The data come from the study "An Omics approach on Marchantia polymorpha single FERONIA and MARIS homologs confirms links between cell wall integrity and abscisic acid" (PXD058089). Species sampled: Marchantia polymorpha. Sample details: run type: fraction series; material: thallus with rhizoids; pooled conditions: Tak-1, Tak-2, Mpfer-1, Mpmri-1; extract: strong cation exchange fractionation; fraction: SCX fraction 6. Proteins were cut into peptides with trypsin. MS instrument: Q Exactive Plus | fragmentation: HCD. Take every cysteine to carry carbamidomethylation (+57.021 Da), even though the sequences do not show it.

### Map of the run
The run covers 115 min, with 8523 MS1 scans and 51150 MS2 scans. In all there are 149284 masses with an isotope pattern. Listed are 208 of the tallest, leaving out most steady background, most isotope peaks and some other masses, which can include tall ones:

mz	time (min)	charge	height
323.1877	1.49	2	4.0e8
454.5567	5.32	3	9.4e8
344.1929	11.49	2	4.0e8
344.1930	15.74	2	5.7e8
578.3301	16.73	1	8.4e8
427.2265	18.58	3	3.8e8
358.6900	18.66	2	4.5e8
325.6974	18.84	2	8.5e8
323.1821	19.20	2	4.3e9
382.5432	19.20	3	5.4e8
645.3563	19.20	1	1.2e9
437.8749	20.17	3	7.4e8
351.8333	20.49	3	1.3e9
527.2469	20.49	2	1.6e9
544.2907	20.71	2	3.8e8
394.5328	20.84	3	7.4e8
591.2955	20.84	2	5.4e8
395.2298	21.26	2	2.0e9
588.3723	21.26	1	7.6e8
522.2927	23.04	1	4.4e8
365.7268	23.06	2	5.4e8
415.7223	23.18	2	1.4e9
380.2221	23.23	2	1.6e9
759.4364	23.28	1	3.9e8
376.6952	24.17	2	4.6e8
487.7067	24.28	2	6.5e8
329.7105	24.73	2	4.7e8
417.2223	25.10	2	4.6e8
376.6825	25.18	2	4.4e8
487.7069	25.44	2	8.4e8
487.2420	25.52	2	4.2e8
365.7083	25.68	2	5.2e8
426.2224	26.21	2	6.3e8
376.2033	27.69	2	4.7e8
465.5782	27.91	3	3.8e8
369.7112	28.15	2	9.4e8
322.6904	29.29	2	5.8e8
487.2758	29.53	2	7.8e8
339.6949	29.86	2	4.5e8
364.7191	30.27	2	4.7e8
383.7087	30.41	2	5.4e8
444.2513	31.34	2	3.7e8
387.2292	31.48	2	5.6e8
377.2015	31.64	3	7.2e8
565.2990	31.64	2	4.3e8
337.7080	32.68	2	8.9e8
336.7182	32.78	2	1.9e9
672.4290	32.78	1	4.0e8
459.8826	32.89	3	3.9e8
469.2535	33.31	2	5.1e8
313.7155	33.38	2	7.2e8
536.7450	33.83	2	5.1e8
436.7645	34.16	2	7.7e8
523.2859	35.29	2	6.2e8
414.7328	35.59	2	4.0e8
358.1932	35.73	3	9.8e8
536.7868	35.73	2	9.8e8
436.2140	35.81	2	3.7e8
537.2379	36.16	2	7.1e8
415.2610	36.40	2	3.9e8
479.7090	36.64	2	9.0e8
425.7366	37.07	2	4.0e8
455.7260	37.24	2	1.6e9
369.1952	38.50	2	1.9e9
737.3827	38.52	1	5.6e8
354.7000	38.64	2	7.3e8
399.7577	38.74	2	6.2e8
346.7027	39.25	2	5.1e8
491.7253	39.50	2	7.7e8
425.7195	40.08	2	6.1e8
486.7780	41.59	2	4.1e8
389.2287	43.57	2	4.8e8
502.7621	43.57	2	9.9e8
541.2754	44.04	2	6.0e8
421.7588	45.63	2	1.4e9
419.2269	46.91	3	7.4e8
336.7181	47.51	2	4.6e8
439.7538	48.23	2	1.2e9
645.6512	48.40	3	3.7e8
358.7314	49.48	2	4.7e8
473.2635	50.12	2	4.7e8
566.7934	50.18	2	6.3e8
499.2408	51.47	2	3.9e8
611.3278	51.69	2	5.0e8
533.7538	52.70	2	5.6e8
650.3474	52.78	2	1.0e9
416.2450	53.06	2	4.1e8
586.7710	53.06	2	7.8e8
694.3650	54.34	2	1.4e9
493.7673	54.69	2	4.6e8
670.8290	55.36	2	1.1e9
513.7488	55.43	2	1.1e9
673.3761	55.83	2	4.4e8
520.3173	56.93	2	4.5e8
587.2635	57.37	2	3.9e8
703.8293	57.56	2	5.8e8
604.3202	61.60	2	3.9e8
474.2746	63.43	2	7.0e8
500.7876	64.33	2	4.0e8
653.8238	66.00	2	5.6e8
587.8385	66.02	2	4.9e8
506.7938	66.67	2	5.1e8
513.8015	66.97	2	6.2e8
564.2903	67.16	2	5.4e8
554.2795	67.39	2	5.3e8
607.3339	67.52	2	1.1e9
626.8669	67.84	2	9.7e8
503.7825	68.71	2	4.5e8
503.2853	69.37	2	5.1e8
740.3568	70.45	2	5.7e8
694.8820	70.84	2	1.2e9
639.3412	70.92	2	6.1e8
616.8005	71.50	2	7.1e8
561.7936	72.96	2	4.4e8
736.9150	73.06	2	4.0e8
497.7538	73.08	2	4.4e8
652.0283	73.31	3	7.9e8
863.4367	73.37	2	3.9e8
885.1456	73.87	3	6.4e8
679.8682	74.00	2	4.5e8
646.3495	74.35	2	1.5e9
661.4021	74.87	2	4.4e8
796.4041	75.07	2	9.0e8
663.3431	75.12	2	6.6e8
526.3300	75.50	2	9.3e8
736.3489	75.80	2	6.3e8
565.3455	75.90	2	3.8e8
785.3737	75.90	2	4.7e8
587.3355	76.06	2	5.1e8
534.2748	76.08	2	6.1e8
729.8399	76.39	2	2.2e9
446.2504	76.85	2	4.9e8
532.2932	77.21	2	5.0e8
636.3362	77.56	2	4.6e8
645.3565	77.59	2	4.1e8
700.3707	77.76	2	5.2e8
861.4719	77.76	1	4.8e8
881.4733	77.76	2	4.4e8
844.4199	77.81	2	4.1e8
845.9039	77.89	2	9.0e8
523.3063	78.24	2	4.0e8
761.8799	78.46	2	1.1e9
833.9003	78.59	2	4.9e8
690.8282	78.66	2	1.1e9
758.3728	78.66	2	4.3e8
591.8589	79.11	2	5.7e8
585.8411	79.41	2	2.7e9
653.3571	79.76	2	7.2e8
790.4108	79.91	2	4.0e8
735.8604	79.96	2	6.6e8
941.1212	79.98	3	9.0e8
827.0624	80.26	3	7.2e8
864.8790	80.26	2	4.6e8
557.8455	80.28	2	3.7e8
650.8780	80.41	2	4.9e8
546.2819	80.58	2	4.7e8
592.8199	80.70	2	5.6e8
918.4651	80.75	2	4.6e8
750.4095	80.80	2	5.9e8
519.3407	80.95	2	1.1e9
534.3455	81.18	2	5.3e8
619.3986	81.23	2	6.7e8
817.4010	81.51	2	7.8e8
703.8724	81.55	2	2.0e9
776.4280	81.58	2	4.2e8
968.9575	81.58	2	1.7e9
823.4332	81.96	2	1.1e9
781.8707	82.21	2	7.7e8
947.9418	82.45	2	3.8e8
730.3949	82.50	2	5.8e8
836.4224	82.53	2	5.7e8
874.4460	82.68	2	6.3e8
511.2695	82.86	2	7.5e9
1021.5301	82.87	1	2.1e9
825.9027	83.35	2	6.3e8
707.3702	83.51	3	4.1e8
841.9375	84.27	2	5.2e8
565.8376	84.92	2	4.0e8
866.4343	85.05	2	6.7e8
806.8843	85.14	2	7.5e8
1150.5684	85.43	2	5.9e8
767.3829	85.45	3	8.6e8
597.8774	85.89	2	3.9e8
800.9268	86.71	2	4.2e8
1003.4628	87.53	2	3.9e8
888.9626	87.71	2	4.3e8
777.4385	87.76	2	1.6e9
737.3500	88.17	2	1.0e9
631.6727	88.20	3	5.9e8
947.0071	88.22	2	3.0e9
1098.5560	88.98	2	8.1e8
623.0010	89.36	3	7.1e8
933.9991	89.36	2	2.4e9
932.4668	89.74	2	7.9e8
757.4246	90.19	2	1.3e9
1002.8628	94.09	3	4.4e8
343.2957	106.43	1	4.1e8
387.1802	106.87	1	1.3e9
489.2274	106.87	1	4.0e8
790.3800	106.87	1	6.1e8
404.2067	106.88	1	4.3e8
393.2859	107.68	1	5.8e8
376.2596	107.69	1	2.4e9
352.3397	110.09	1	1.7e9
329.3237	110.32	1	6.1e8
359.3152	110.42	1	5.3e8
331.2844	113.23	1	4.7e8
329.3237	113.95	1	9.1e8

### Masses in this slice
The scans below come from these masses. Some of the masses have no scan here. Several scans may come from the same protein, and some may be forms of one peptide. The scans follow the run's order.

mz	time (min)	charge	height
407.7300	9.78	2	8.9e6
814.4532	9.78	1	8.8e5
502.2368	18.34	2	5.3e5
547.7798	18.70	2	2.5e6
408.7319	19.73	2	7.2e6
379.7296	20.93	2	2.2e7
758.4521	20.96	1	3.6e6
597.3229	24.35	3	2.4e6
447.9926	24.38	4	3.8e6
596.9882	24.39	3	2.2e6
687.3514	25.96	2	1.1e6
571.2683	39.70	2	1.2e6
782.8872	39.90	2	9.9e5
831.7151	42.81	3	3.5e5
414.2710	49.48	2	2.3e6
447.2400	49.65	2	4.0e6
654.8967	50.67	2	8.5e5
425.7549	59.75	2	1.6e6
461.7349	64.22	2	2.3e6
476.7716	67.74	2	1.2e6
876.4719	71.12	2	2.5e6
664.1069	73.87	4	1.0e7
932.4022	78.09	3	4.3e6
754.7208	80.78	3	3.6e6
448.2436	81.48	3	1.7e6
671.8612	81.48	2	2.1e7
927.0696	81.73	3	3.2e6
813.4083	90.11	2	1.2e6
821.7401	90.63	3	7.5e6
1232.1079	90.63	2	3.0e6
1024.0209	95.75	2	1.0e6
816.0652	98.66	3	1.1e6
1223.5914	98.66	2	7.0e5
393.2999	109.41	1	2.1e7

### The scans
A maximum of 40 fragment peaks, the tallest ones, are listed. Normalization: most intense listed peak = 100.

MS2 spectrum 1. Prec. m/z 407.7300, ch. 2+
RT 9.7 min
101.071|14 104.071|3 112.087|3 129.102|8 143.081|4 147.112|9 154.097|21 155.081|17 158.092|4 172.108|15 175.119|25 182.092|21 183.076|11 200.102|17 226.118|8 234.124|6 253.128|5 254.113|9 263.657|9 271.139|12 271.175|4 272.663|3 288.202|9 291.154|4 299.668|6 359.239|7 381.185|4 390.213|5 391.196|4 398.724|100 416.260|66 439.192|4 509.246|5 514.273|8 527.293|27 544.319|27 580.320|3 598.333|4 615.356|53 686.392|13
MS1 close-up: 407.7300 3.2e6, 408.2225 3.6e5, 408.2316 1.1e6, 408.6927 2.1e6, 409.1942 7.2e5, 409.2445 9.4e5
Identified fragments: y1 +R (175.119), y2 +L (288.202), y3 +A (359.239), y4 +G (416.260), y5 +Q (544.319), y5²⁺ (272.663), y6 +A (615.356), y7 +A (686.392), b2 +QA (200.102), b3 +A (271.139), y1-NH3 (158.092), y2-NH3 (271.175), y5-NH3 (527.293), y6-NH3 (598.333), y6-NH3²⁺ (299.668), b2-H2O (182.092), b2-NH3 (183.076), b3-H2O (253.128), b3-NH3 (254.113), b4-H2O (381.185), b5-NH3 (439.192), b6-H2O (509.246), a1 (101.071), a2 (172.108), p-H2O²⁺ (398.724), AA internal (143.081), imm(R-NH3) (112.087)
Peptide call: QAAQGALR (prob. 99%)
From: Secretory carrier-associated membrane protein (MARPO_0055s0011, A0A2R6WV43)

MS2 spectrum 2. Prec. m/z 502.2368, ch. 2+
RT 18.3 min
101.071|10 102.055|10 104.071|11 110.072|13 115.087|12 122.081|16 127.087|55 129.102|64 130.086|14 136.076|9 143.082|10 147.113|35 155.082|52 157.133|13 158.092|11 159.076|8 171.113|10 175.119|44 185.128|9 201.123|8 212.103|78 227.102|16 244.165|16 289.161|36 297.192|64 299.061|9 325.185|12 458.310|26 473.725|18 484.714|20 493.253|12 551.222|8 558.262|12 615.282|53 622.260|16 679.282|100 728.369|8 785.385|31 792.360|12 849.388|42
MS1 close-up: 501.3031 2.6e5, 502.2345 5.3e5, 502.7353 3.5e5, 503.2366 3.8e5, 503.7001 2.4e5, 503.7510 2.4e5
Identified fragments: y1 +R (175.119), y2 +N (289.161), y4 +M[Oxidation]D (551.222), y5 +A (622.260), y6 +G (679.282), y7 +L (792.360), y8 +G (849.388), y9²⁺ +P (473.725), b2 +GP (155.082), b3 +G (212.103), b4 +L (325.185), y1-NH3 (158.092), y5-CH4SO (558.262), y6-CH4SO (615.282), y7-CH4SO (728.369), y8-CH4SO (785.385), a2 (127.087), a4 (297.192), GL internal (171.113)
Peptide call: GPGLGAM[Oxidation]DNR (prob. 99%)
From: RRM domain-containing protein (AXG93_4605s1000, A0A176WME8)

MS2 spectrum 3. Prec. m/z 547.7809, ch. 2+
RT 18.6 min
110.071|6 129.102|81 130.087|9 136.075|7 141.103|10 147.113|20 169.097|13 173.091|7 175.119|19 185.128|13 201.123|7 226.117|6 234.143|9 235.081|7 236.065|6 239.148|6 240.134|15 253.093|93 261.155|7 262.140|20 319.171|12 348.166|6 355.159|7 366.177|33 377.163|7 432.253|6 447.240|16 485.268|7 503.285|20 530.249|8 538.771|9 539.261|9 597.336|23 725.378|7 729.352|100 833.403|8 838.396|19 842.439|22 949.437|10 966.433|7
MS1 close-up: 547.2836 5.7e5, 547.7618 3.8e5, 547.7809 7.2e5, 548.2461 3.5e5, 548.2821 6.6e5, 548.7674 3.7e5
Identified fragments: y1 +K (147.113), y2 +D (262.140), y3 +D (377.163), y7 (838.396), y1-H2O (129.102), y1-NH3 (130.087), y8-NH3 (949.437), b2-H2O (239.148), b2-NH3 (240.134), p-H2O²⁺ (538.771), p-NH3²⁺ (539.261)
Peptide call: KQTFNVDDK (prob. 90%)
From: Phytocyanin domain-containing protein (AXG93_3658s1230, A0A176VM63)

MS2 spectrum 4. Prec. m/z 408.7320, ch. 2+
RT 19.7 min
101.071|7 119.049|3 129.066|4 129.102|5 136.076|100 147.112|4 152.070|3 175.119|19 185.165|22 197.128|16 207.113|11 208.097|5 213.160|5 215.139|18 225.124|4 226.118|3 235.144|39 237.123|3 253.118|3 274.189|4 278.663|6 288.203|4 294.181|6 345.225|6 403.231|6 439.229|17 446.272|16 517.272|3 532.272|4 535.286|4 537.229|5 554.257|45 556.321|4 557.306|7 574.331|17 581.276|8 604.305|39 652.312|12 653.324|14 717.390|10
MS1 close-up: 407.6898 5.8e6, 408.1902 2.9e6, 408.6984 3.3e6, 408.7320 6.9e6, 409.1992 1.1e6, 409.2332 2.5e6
Identified fragments: y1 +R (175.119), y3 +VE (403.231), y4 +N (517.272), y5 +S (604.305), y6 +L (717.390), b2 +VL (213.160), a2 (185.165)
Peptide call: VLSNVER (prob. 90%)
From: ABC transporter domain-containing protein (AXG93_3228s1200, A0A176WIX2)

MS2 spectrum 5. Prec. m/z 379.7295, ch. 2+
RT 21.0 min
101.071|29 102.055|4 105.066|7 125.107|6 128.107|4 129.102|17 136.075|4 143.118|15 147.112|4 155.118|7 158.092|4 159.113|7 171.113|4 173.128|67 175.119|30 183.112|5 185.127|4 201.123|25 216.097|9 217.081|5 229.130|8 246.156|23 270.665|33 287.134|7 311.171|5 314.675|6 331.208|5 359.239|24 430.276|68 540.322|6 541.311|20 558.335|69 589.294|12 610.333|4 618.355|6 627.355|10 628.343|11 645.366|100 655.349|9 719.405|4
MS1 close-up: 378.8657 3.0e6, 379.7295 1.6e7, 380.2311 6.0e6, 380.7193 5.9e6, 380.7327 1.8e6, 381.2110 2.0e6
Identified fragments: y1 +R (175.119), y2 +A (246.156), y3 +L (359.239), y4 +A (430.276), y5 +Q (558.335), y6 +S (645.366), b2 +LS (201.123), y1-NH3 (158.092), y2-NH3 (229.130), y5-NH3 (541.311), y6-H2O (627.355), y6-NH3 (628.343), y6-NH3²⁺ (314.675), b2-H2O (183.112), b3-H2O (311.171), a2 (173.128), AL internal (185.127), SQ internal (216.097), SQA internal (287.134), imm(Q) (101.071)
Peptide call: LSQALAR (prob. 99%)
From: Flavodoxin-like domain-containing protein (AXG93_4461s1430, A0A176WRJ6)

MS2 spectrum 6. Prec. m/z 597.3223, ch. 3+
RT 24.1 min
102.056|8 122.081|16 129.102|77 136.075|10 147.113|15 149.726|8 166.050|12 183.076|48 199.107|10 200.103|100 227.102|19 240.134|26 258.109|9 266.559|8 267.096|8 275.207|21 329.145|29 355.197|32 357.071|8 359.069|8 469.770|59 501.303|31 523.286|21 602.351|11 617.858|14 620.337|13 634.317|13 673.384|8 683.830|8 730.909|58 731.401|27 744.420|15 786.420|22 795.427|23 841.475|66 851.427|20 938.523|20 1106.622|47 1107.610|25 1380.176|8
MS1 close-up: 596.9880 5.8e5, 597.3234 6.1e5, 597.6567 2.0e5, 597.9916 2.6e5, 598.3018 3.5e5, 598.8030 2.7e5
Identified fragments: y1 +K (147.113), y2 +K (275.207), y4 +PE (501.303), y5 +T (602.351), y6 +A (673.384), y7 +A (744.420), y8 +P (841.475), y9 +P (938.523), y9²⁺ (469.770), y11 +PA (1106.622), y12²⁺ +K (617.858), y14²⁺ +PE (730.909), y15²⁺ +E (795.427), b2 +AQ (200.103), b3 +E (329.145), b8 (851.427), y1-H2O (129.102), y15-H2O²⁺ (786.420), b2-NH3 (183.076), TP internal (199.107), EP internal (227.102), PAA internal (240.134), QE internal (258.109), PEK internal (355.197), PEKPA internal (523.286), PEKPAP internal (620.337), imm(E) (102.056)
Peptide call: AQEPEKPAPPAATPEKK selected as M+1 (prob. 99%)
From: Selenoprotein H (AXG93_17s1070, A0A176VHG2)

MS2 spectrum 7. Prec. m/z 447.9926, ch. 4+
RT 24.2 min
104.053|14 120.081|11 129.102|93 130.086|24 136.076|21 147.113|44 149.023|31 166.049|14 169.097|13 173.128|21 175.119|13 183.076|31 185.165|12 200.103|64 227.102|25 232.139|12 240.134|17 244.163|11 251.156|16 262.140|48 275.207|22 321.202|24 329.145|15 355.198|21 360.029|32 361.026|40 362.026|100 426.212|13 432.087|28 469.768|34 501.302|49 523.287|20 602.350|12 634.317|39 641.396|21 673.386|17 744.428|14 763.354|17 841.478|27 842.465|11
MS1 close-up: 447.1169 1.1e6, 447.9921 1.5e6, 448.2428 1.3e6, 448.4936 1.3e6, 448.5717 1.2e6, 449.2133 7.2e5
Identified fragments: y1 +K (147.113), y2 +K (275.207), y4 +PE (501.302), y4²⁺ (251.156), y5 +T (602.350), y6 +A (673.386), y7 +A (744.428), y8 +P (841.478), y9²⁺ +P (469.768), b2 +AQ (200.103), b3 +E (329.145), b8²⁺ (426.212), y1-H2O (129.102), y1-NH3 (130.086), b2-NH3 (183.076), b7-NH3 (763.354), PAA internal (240.134), PEK internal (355.198), PEKPA internal (523.287)
Peptide call: AQEPEKPAPPAATPEKK (prob. 99%)
From: Selenoprotein H (AXG93_17s1070, A0A176VHG2)

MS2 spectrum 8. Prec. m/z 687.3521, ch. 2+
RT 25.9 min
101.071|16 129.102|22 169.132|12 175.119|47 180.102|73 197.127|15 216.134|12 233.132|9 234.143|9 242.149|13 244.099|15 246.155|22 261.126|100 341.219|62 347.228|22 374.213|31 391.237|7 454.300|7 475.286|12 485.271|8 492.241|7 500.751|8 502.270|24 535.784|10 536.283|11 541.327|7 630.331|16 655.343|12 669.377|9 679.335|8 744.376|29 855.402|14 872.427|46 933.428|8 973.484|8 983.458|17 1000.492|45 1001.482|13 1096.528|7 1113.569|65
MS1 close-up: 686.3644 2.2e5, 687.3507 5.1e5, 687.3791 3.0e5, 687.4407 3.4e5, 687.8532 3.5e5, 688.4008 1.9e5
Identified fragments: y1 +R (175.119), y2 +A (246.155), y8²⁺ (500.751), y9 +I (1113.569), b2 +IM[Oxidation] (261.126), b3 +I (374.213), b4 +Q (502.270), b5 +Q (630.331), b6 +N (744.376), b7 +Q (872.427), b8 +Q (1000.492), y8-NH3²⁺ (492.241), y9-NH3 (1096.528), b2-CH4SO (197.127), b7-NH3 (855.402), b8-NH3 (983.458), a2 (233.132), IQ internal (242.149), imm(Q) (101.071)
Peptide call: IM[Oxidation]IQQNQQQAR (prob. 99%)
From: RRM domain-containing protein (AXG93_4605s1000, A0A176WME8)

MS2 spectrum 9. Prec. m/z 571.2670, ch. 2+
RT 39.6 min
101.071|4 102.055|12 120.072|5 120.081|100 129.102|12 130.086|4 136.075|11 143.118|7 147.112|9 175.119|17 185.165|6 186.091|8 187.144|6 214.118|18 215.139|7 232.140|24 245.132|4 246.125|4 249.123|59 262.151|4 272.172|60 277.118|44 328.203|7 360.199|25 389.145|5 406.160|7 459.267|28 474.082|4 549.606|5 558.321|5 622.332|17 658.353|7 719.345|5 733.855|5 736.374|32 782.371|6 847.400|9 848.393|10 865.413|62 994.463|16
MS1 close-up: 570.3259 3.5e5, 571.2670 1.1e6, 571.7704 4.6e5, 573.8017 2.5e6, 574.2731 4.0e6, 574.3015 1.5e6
Identified fragments: y1 +R (175.119), y2 +G (232.140), y3 +Q (360.199), y4 +V (459.267), y5 +Y (622.332), y6 +N (736.374), y7 +E (865.413), y8 +E (994.463), b2 +FE (277.118), b3 +E (406.160), y6-NH3 (719.345), y7-H2O (847.400), y7-NH3 (848.393), a2 (249.123), imm(Q) (101.071), imm(E) (102.055), imm(F) (120.081), imm(Y) (136.075)
Peptide call: FEENYVQGR (prob. 99%)
From: Nucleolar protein 14 (AXG93_777s1130, A0A176VRH7)

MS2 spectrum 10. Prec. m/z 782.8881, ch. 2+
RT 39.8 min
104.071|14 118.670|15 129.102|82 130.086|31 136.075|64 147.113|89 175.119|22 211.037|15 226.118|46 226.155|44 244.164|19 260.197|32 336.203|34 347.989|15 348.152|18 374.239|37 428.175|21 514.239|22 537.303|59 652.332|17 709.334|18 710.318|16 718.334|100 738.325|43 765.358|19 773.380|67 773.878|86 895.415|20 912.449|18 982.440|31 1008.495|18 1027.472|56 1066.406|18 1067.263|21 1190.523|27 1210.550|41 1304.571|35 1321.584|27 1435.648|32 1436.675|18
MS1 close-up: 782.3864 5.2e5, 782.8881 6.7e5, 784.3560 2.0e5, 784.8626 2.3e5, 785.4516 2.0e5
Identified fragments: y1 +K (147.113), y2 +I (260.197), y3 +N (374.239), y4 +Y (537.303), y5 +D (652.332), y7 +EN (895.415), y8 +I (1008.495), y10 +SD (1210.550), y12 +PQ (1435.648), y12²⁺ (718.334), b2 +KP (226.155), b8 (912.449), b9 +D (1027.472), b9²⁺ (514.239), b10 +Y (1190.523), b11 +N (1304.571), b12²⁺ +I (709.334), y1-H2O (129.102), y1-NH3 (130.086), y11-NH3 (1321.584), b3-H2O (336.203), p-H2O²⁺ (773.380), p-NH3²⁺ (773.878), PQ internal (226.118), PQSD internal (428.175), imm(Y) (136.075)
Peptide call: KPQSDIENDYNIK selected as M+1 (prob. 99%)
From: Nodulin-like domain-containing protein (Mp_6g03460, A0AAF6BN52)

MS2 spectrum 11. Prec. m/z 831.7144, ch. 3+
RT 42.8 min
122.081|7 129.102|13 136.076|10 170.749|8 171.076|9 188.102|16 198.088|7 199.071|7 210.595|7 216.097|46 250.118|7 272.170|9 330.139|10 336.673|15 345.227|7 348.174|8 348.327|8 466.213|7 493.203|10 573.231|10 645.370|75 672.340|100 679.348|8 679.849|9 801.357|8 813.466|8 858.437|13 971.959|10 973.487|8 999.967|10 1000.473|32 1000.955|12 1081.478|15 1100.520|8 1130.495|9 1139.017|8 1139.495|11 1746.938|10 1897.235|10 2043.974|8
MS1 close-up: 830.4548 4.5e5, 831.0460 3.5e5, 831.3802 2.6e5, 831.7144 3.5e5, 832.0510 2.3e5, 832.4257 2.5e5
Identified fragments: y6 (672.340), y6²⁺ (336.673), y8 +SV (858.437), y18²⁺ (999.967), b2 +NT (216.097), b3 +N (330.139), b4 +Y (493.203), b2-H2O (198.088), b2-NH3 (199.071), a2 (188.102), imm(Y) (136.076), y18²⁺+i (1000.473)
Peptide call: NTNYGGSYYDKQQNSVPQANSR selected as M+2 (prob. 60%)
From: Secretory carrier-associated membrane protein (MARPO_0055s0011, A0A2R6WV43), if the peptide is right

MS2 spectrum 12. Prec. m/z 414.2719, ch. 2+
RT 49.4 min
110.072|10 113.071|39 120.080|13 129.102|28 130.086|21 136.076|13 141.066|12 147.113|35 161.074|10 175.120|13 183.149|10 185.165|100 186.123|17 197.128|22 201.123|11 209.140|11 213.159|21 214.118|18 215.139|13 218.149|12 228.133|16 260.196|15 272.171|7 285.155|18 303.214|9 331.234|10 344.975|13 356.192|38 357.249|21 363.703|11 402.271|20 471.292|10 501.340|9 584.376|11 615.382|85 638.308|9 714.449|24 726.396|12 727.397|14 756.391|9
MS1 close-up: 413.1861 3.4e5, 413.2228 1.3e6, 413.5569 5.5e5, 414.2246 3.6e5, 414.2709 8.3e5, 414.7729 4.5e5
Identified fragments: y1 +K (147.113), y2 +I (260.196), y3 +A (331.234), y4 +A (402.271), y5 +V (501.340), y6 +N (615.382), y7 +V (714.449), b2 +LV (213.159), y1-H2O (129.102), y1-NH3 (130.086), a2 (185.165), VN-CO internal (186.123), VN internal (214.118), NVA internal (285.155), NVAA internal (356.192)
Peptide call: LVNVAAIK (prob. 99%)
From: Armadillo-like helical domain-containing protein (Mp_7g11460, A0AAF6BYF2)

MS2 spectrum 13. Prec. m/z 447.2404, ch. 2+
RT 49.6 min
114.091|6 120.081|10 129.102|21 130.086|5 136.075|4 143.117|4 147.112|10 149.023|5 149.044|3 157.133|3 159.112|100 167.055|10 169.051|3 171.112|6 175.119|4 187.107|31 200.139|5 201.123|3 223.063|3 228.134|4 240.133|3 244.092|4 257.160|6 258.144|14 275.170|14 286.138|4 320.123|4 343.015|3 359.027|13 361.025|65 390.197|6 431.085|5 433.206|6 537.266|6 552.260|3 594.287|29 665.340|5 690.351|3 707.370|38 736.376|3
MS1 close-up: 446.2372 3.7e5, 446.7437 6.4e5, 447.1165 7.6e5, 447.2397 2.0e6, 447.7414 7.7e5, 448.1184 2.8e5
Identified fragments: y1 +K (147.112), y2 +Q (275.170), y3 +D (390.197), y4 +F (537.266), y5 +G (594.287), y6 +L (707.370), b2 +SV (187.107), y1-H2O (129.102), y1-NH3 (130.086), y2-H2O (257.160), y2-NH3 (258.144), a2 (159.112), LG-CO internal (143.117), LG internal (171.112), DQ internal (244.092), GFD internal (320.123), LGFD internal (433.206), imm(F) (120.081)
Peptide call: SVLGFDQK (prob. 99%)
From: Nodulin-like domain-containing protein (Mp_6g03460, A0AAF6BN52)

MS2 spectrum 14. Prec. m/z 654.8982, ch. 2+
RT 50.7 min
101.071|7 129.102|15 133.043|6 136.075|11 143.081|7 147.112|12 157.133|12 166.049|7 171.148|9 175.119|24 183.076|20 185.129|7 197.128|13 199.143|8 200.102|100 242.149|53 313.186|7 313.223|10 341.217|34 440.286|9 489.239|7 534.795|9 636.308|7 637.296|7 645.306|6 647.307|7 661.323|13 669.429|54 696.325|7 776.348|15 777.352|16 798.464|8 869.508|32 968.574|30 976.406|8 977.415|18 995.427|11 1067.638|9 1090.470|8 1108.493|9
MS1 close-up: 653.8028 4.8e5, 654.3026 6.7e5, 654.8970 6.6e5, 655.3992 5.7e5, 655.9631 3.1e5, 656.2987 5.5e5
Identified fragments: y1 +K (147.112), y6 (669.429), y7 +E (798.464), y8 +A (869.508), y9 +V (968.574), y10 +V (1067.638), b2 +AA (143.081), b3 +V (242.149), b4 +V (341.217), b5 +V (440.286), y1-H2O (129.102), a4 (313.223)
Peptide call: AAVVVAEPPKLSK (prob. 99%)
From: Flavodoxin-like domain-containing protein (AXG93_4461s1430, A0A176WRJ6)

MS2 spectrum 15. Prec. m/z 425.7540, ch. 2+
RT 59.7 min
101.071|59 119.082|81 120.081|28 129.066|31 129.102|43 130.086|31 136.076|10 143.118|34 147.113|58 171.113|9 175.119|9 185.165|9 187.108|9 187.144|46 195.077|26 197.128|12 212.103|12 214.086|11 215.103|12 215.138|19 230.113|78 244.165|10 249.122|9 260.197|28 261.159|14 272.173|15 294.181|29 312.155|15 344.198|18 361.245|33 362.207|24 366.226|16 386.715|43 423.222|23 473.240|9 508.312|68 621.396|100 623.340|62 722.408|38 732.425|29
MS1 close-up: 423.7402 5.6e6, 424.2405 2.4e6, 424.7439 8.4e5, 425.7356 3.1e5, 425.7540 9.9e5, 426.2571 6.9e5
Identified fragments: y1 +K (147.113), y2 +L (260.197), y3 +T (361.245), y4 +F (508.312), y5 +I (621.396), b2 +TQ (230.113), y1-H2O (129.102), y1-NH3 (130.086), y6-NH3 (732.425), y6-H2O²⁺ (366.226), b2-H2O (212.103), b4-NH3 (473.240), TL-CO internal (187.144), TL-H2O internal (197.128), TL internal (215.138), FT internal (249.122), IF internal (261.159), IFT-H2O internal (344.198), IFT internal (362.207), imm(Q) (101.071), imm(F) (120.081)
Peptide call: TQIFTLK (prob. 99%)
From: Uncharacterized protein (Mp_4g19620, A0AAF6BBN8)

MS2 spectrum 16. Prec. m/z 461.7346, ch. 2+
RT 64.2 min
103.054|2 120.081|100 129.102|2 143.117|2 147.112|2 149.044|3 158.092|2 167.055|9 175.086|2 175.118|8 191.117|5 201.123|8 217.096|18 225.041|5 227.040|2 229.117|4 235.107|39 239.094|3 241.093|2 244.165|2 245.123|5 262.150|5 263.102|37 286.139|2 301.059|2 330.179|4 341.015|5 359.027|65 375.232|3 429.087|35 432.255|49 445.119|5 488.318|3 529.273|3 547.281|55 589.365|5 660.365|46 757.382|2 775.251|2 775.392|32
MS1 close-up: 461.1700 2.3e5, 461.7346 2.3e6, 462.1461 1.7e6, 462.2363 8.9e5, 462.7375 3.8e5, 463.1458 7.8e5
Identified fragments: y1 +R (175.118), y2 +S (262.150), y3 +I (375.232), y4 +G (432.255), y5 +D (547.281), y6 +I (660.365), y7 +D (775.392), b2 +FD (263.102), y1-NH3 (158.092), y2-NH3 (245.123), y5-H2O (529.273), y7-H2O (757.382), a2 (235.107), IS internal (201.123), DI internal (229.117), IDG internal (286.139), imm(F) (120.081)
Peptide call: FDIDGISR (prob. 99%)
From: ABC transporter domain-containing protein (AXG93_3228s1200, A0A176WIX2)

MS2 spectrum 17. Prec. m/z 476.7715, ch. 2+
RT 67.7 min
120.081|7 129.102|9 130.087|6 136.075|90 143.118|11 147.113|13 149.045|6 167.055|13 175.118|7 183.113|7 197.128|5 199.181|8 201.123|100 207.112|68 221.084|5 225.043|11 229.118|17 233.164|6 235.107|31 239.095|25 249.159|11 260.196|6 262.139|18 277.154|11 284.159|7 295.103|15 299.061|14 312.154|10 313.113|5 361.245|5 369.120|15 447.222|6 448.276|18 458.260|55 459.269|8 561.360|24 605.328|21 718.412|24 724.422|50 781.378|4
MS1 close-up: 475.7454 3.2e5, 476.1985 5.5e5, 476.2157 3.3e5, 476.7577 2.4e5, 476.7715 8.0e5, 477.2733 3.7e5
Identified fragments: y1 +K (147.113), y2 +I (260.196), y3 +T (361.245), y4 +S (448.276), y5 +L (561.360), y6 +Y (724.422), b2 +DL (229.118), y1-H2O (129.102), y1-NH3 (130.087), a2 (201.123), LY-CO internal (249.159), LY internal (277.154), imm(Y) (136.075)
Peptide call: DLYLSTIK (prob. 99%)
From: Flavodoxin-like domain-containing protein (AXG93_4461s1430, A0A176WRJ6)

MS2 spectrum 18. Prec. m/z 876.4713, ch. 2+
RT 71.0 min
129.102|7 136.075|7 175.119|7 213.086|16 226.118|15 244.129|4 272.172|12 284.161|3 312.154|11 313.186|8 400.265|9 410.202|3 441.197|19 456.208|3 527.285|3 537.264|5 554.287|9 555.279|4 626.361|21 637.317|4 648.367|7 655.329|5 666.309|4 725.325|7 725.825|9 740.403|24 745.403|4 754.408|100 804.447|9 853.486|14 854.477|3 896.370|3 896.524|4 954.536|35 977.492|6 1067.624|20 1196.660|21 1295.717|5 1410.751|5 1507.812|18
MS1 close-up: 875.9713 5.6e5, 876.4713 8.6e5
Identified fragments: y1 +R (175.119), y2 +P (272.172), y3 +K (400.265), y5 +PE (626.361), y6 +N (740.403), y7 +I (853.486), y8 +T (954.536), y9 +I (1067.624), y10 +E (1196.660), y11²⁺ +V (648.367), y12 +D (1410.751), y13 +P (1507.812), y13²⁺ (754.408), b3 +GSV (244.129), b5 +PD (456.208), b6 +V (555.279), y13-H2O²⁺ (745.403), b3-H2O (226.118), b6-H2O (537.264), b7-H2O (666.309), a6 (527.285), PD internal (213.086), SVP internal (284.161), VPD internal (312.154), PDVE internal (441.197), PDVEIT internal (655.329)
Peptide call: GSVPDVEITINPEKPR selected as M+1 (prob. 99%)
From: Selenoprotein H (AXG93_17s1070, A0A176VHG2)

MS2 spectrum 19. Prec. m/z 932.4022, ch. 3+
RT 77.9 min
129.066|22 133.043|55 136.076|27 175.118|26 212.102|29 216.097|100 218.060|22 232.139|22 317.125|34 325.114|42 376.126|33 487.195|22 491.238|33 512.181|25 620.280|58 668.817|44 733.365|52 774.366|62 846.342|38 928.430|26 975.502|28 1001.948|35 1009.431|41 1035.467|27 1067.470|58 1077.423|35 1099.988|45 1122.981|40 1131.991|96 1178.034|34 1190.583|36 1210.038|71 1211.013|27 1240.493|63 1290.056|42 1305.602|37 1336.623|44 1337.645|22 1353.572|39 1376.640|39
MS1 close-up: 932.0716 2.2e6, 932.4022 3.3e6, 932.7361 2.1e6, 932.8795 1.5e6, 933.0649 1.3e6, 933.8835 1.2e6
Identified fragments: y1 +R (175.118), y2 +G (232.139), y4 +CV (491.238), y5 +E (620.280), y6 +I (733.365), y10 (1190.583), y11 +D (1305.602), y12 +A (1376.640), y16²⁺ (928.430), y17²⁺ +M[Oxidation] (1001.948), y18²⁺ +M (1067.470), y19²⁺ +E (1131.991), y21²⁺ +GV (1210.038), y22²⁺ +C (1290.056), b2 +TN (216.097), b3 +C (376.126), y18-CH4SO²⁺ (1035.467), y19-CH4SO²⁺ (1099.988), y19-H2O²⁺ (1122.981), y21-CH4SO²⁺ (1178.034), CG internal (218.060), CGV internal (317.125), imm(C(cam)) (133.043)
Peptide call: TNCGVEMM[Oxidation]DLNHADSQELIECVGR selected as M+1 (prob. 95%)
From: Flavodoxin-like domain-containing protein (AXG93_4461s1430, A0A176WRJ6)

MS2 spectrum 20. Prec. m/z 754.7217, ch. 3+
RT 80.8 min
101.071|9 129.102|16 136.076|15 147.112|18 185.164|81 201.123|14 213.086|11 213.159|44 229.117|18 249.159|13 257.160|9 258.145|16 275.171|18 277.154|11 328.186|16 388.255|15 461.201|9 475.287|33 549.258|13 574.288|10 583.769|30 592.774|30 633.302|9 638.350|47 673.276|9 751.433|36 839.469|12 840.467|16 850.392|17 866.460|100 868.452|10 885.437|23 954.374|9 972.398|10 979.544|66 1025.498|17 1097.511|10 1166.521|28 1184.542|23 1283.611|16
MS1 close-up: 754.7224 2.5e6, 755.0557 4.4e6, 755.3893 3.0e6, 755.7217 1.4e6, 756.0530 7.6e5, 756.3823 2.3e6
Identified fragments: y1 +K (147.112), y2 +Q (275.171), y3 +L (388.255), y4 +S (475.287), y5 +Y (638.350), y6 +I (751.433), y7 +D (866.460), y8 +I (979.544), y18²⁺ (1025.498), b2 +VL (213.159), b3 +D (328.186), b8 (885.437), b10 +PD (1097.511), b10²⁺ (549.258), b11 +S (1184.542), b11²⁺ (592.774), b12 +V (1283.611), y1-H2O (129.102), y2-H2O (257.160), y2-NH3 (258.145), b11-H2O (1166.521), b11-H2O²⁺ (583.769), b12-H2O²⁺ (633.302), a2 (185.164), SL internal (201.123), DP internal (213.086), LD internal (229.117), IY-CO internal (249.159), IY internal (277.154), imm(Q) (101.071), imm(Y) (136.076)
Peptide call: VLDQAKDDPDSVIDIYSLQK (prob. 99%)
From: Endonuclease I (AXG93_3582s1100, A0A176W0V0)

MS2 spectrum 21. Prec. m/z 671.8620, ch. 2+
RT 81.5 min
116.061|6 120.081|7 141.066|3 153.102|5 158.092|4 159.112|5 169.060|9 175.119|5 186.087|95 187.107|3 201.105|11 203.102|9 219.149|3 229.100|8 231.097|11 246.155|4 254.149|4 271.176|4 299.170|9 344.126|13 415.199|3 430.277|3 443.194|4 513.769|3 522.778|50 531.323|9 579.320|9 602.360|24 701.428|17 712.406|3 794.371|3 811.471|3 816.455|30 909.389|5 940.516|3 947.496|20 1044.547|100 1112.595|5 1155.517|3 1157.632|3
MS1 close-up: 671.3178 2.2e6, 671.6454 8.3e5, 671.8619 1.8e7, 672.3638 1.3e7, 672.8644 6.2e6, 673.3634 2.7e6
Identified fragments: y1 +R (175.119), y2 +A (246.155), y4 +AI (430.277), y5 +T (531.323), y6 +A (602.360), y7 +V (701.428), y8 +D (816.455), y9 +M (947.496), y10 +P (1044.547), y10²⁺ (522.778), y11 +L (1157.632), y11²⁺ (579.320), b2 +AN (186.087), b3 +L (299.170), y10-H2O²⁺ (513.769), b2-NH3 (169.060), a2 (158.092), a3 (271.176), PM-CO internal (201.105), PM internal (229.100), PMD internal (344.126), PMDV internal (443.194)
Peptide call: ANLPMDVATAIAR (prob. 99%)
From: Flavodoxin-like domain-containing protein (AXG93_4461s1430, A0A176WRJ6)
Probably mixed in: TEATEVFFAVTK, 2+, precursor 671.85. Ions: b2 (231.097), y6 (712.406), y7 (811.471), y8 (940.516), y10 (1112.595)

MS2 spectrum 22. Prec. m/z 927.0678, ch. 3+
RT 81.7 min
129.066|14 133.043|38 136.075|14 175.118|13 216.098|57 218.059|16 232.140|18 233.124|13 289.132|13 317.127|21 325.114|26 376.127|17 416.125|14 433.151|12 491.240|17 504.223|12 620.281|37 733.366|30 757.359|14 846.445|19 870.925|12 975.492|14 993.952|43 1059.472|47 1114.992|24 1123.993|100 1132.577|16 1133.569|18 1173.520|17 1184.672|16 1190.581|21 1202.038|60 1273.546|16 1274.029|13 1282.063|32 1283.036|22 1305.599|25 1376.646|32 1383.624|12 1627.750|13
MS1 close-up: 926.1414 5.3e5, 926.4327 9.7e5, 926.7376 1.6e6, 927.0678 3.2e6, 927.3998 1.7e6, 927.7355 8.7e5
Identified fragments: y1 +R (175.118), y2 +G (232.140), y4 +CV (491.240), y5 +E (620.281), y6 +I (733.366), y7 +L (846.445), y8 +E (975.492), y10 +SQ (1190.581), y11 +D (1305.599), y12 +A (1376.646), y13²⁺ +H (757.359), y14 +N (1627.750), y15²⁺ +L (870.925), y17²⁺ +MD (993.952), y18²⁺ +M (1059.472), y19²⁺ +E (1123.993), y20²⁺ +V (1173.520), y21²⁺ +G (1202.038), y22²⁺ +C (1282.063), b2 +TN (216.098), b3 +C (376.127), b4 +G (433.151), b22²⁺ (1274.029), y19-H2O²⁺ (1114.992), y22-NH3²⁺ (1273.546), b4-NH3 (416.125), CG internal (218.059), CGV internal (317.127), imm(C(cam)) (133.043)
Peptide call: TNCGVEMMDLNHADSQELIECVGR selected as M+1 (prob. 99%)
From: Flavodoxin-like domain-containing protein (AXG93_4461s1430, A0A176WRJ6)

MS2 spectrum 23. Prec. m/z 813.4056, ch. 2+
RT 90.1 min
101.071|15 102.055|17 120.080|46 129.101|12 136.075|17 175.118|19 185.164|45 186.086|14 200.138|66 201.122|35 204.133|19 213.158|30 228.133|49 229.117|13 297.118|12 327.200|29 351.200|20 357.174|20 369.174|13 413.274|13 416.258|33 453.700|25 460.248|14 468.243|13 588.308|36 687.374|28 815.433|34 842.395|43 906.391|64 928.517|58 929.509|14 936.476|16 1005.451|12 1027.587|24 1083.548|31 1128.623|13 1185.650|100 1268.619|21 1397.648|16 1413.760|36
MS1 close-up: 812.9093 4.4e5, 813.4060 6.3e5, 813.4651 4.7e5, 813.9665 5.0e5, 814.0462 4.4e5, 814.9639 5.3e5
Identified fragments: y2 +GK (204.133), y3 +F (351.200), y9²⁺ (468.243), y12 +N[Deamidated]AF (1268.619), y13 +E (1397.648), b2 +NL (228.133), b3 +E (357.174), y1-H2O (129.101), a2 (200.138), imm(E) (102.055), imm(F) (120.080)
Peptide call: NLEN[Deamidated]AFEDGGLLFGK selected as M+1 (prob. 45%); or NLENAFEDGGLLFGK selected as M+2 (prob. 5%)
From: Uncharacterized protein (Mp_4g19620, A0AAF6BBN8), if the peptide is right

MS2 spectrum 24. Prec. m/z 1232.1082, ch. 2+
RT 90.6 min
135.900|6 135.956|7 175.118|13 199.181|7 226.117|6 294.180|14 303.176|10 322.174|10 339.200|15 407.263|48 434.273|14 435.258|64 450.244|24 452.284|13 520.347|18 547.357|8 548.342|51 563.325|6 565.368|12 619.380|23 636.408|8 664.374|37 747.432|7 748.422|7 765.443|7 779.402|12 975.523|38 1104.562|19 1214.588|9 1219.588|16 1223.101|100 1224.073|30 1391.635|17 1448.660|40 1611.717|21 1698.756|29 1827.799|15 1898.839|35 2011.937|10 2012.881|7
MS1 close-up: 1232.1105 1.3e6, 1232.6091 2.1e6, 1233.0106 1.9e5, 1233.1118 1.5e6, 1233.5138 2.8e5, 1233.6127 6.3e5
Identified fragments: y1 +R (175.118), y2 +Q (303.176), y3 +F (450.244), y4 +I (563.325), y5 +T (664.374), y6 +D (779.402), y8 +PV (975.523), y9 +E (1104.562), y10 +D (1219.588), y12 +GD (1391.635), y13 +G (1448.660), y14 +Y (1611.717), y15 +S (1698.756), y16 +E (1827.799), y17 +A (1898.839), b2 +QP (226.117), b3 +L (339.200), b4 +L (452.284), b5 +I (565.368), b6 +A (636.408), b7 +E (765.443), b3-NH3 (322.174), b4-H2O (434.273), b4-NH3 (435.258), b5-H2O (547.357), b5-NH3 (548.342), b6-NH3 (619.380), b7-H2O (747.432), b7-NH3 (748.422), p-H2O²⁺ (1223.101)
Peptide call: QPLLIAESYGGDDEPVDTIFQR (prob. 99%)
From: Flavodoxin-like domain-containing protein (AXG93_4461s1430, A0A176WRJ6)

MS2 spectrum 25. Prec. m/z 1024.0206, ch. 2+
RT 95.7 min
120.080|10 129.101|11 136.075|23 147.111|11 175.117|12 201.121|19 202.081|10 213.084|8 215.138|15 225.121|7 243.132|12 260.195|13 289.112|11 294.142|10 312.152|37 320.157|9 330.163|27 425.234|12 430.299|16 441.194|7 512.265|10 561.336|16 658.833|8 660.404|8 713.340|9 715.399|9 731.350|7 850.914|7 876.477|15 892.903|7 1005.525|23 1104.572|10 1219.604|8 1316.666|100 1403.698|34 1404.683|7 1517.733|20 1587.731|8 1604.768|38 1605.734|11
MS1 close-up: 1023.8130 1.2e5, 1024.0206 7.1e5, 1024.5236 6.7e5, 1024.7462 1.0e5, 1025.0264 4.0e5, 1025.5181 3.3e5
Identified fragments: y1 +K (147.111), y2 +L (260.195), y4 +GL (430.299), y5 +M (561.336), y6 +V (660.404), y8 +SE (876.477), y9 +E (1005.525), y11 +DV (1219.604), y12 +P (1316.666), y12²⁺ (658.833), y13 +S (1403.698), y14 +N (1517.733), y15 +S (1604.768), b2 +EL (243.132), b3 +S (330.163), b7 (731.350), y1-H2O (129.101), y15-NH3 (1587.731), y16-NH3²⁺ (850.914), b2-H2O (225.121), b3-H2O (312.152), b4-H2O (425.234), b5-H2O (512.265), b7-H2O (713.340), a2 (215.138), LS internal (201.121), SN internal (202.081), PD internal (213.084), SNS internal (289.112), PDVE internal (441.194)
Peptide call: ELSLSNSPDVESEVMGLLK (prob. 99%)
From: Endonuclease I (AXG93_3582s1100, A0A176W0V0)

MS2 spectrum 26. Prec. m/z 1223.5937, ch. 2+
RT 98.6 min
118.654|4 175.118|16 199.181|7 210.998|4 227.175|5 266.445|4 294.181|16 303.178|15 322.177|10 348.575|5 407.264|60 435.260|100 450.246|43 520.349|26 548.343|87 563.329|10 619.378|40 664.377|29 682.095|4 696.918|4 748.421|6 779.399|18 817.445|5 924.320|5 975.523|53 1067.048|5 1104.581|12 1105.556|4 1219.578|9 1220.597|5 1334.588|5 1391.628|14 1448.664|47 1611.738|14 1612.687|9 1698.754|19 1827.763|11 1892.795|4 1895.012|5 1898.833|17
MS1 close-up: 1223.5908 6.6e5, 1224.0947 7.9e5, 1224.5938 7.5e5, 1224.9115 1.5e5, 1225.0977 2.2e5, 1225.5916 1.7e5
Against scan 24, this peptide measures about 17.03 Da lighter. The peaks in common include scan 24's y8, y9, y10, y12, y13, y14, y15 and y17. Shifted by that mass: that scan's b3 to 322.177, b4 to 435.260, b5 to 548.343, b6 to 619.378, b7 to 748.421.
Identified fragments: y1 +R (175.118), y2 +Q (303.178), y3 +F (450.246), y4 +I (563.329), y5 +T (664.377), y6 +D (779.399), y8 +PV (975.523), y9 +E (1104.581), y10 +D (1219.578), y12 +GD (1391.628), y13 +G (1448.664), y14 +Y (1611.738), y15 +S (1698.754), y17 +AE (1898.833), b3 +[Gln->pyro-Glu]-QPL (322.177), b4 +L (435.260), b5 +I (548.343), b6 +A (619.378), b7 +E (748.421), b8-H2O (817.445), a3 (294.181), a4 (407.264), a5 (520.349), LL-CO internal (199.181), LL internal (227.175)
Peptide call: [Gln->pyro-Glu]-QPLLIAESYGGDDEPVDTIFQR (prob. 99%)
From: Flavodoxin-like domain-containing protein (AXG93_4461s1430, A0A176WRJ6)

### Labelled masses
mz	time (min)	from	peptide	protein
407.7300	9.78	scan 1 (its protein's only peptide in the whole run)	QAAQGALR	Secretory carrier-associated membrane protein (A0A2R6WV43) (rests on one peptide)
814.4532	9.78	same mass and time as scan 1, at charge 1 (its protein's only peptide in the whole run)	QAAQGALR	Secretory carrier-associated membrane protein (A0A2R6WV43) (rests on one peptide)
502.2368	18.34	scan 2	GPGLGAM[Oxidation]DNR	RRM domain-containing protein (A0A176WME8)
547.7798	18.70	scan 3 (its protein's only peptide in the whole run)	KQTFNVDDK	Phytocyanin domain-containing protein (A0A176VM63) (rests on one peptide)
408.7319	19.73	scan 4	VLSNVER	ABC transporter domain-containing protein (A0A176WIX2)
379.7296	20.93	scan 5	LSQALAR	Flavodoxin-like domain-containing protein (A0A176WRJ6)
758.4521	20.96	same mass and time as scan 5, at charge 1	LSQALAR	Flavodoxin-like domain-containing protein (A0A176WRJ6)
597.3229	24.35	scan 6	AQEPEKPAPPAATPEKK selected as M+1	Selenoprotein H (A0A176VHG2)
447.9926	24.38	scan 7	AQEPEKPAPPAATPEKK	Selenoprotein H (A0A176VHG2)
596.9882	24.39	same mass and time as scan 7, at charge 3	AQEPEKPAPPAATPEKK	Selenoprotein H (A0A176VHG2)
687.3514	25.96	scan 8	IM[Oxidation]IQQNQQQAR	RRM domain-containing protein (A0A176WME8)
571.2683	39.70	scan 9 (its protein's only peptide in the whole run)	FEENYVQGR	Nucleolar protein 14 (A0A176VRH7) (rests on one peptide)
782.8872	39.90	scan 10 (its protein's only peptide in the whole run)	KPQSDIENDYNIK selected as M+1	Nodulin-like domain-containing protein (A0AAF6BN52) (rests on one peptide)
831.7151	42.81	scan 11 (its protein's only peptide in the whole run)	NTNYGGSYYDKQQNSVPQANSR selected as M+2 (uncertain)	Secretory carrier-associated membrane protein (A0A2R6WV43), if the peptide is right (rests on one peptide)
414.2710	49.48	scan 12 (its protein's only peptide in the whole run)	LVNVAAIK	Armadillo-like helical domain-containing protein (A0AAF6BYF2) (rests on one peptide)
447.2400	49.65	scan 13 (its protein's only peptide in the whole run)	SVLGFDQK	Nodulin-like domain-containing protein (A0AAF6BN52) (rests on one peptide)
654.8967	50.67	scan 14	AAVVVAEPPKLSK	Flavodoxin-like domain-containing protein (A0A176WRJ6)
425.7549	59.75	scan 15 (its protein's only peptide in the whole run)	TQIFTLK	Uncharacterized protein (A0AAF6BBN8) (rests on one peptide)
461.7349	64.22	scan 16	FDIDGISR	ABC transporter domain-containing protein (A0A176WIX2)
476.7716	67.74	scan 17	DLYLSTIK	Flavodoxin-like domain-containing protein (A0A176WRJ6)
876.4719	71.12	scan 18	GSVPDVEITINPEKPR selected as M+1	Selenoprotein H (A0A176VHG2)
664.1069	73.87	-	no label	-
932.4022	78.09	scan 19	TNCGVEMM[Oxidation]DLNHADSQELIECVGR selected as M+1	Flavodoxin-like domain-containing protein (A0A176WRJ6)
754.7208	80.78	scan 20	VLDQAKDDPDSVIDIYSLQK	Endonuclease I (A0A176W0V0)
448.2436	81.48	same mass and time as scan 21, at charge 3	ANLPMDVATAIAR	Flavodoxin-like domain-containing protein (A0A176WRJ6)
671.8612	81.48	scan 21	ANLPMDVATAIAR	Flavodoxin-like domain-containing protein (A0A176WRJ6)
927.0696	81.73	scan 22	TNCGVEMMDLNHADSQELIECVGR selected as M+1	Flavodoxin-like domain-containing protein (A0A176WRJ6)
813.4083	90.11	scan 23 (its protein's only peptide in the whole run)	NLEN[Deamidated]AFEDGGLLFGK selected as M+1 (only a guess)	Uncharacterized protein (A0AAF6BBN8), if the peptide is right (rests on one peptide)
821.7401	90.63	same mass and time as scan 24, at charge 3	QPLLIAESYGGDDEPVDTIFQR	Flavodoxin-like domain-containing protein (A0A176WRJ6)
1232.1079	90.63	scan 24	QPLLIAESYGGDDEPVDTIFQR	Flavodoxin-like domain-containing protein (A0A176WRJ6)
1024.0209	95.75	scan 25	ELSLSNSPDVESEVMGLLK	Endonuclease I (A0A176W0V0)
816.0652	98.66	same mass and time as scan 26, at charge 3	[Gln->pyro-Glu]-QPLLIAESYGGDDEPVDTIFQR	Flavodoxin-like domain-containing protein (A0A176WRJ6)
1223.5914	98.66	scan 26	[Gln->pyro-Glu]-QPLLIAESYGGDDEPVDTIFQR	Flavodoxin-like domain-containing protein (A0A176WRJ6)
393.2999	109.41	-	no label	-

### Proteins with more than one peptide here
- Scans 2 and 8: 2 peptides of RRM domain-containing protein (AXG93_4605s1000, A0A176WME8). These scans cover residues 304-314 and 502-511 of its 775 residues.
- Scans 4 and 16: 2 peptides of ABC transporter domain-containing protein (AXG93_3228s1200, A0A176WIX2). These scans cover residues 1085-1092 and 1433-1439 of its 1798 residues.
- Scans 5, 14, 17, 19, 21, 22, 24 and 26: 6 peptides of Flavodoxin-like domain-containing protein (AXG93_4461s1430, A0A176WRJ6). These scans cover residues 79-91, 159-166, 368-374, 379-402, 433-454 and 503-515 of its 662 residues.
- Scans 6, 7 and 18: 2 peptides of Selenoprotein H (AXG93_17s1070, A0A176VHG2). These scans cover residues 90-106 and 140-155 of its 201 residues.
- Scans 10 and 13: 2 peptides of Nodulin-like domain-containing protein (Mp_6g03460, A0AAF6BN52). These scans cover residues 41-48 and 269-281 of its 630 residues.
- Scans 20 and 25: 2 peptides of Endonuclease I (AXG93_3582s1100, A0A176W0V0). These scans cover residues 249-268 and 381-399 of its 644 residues.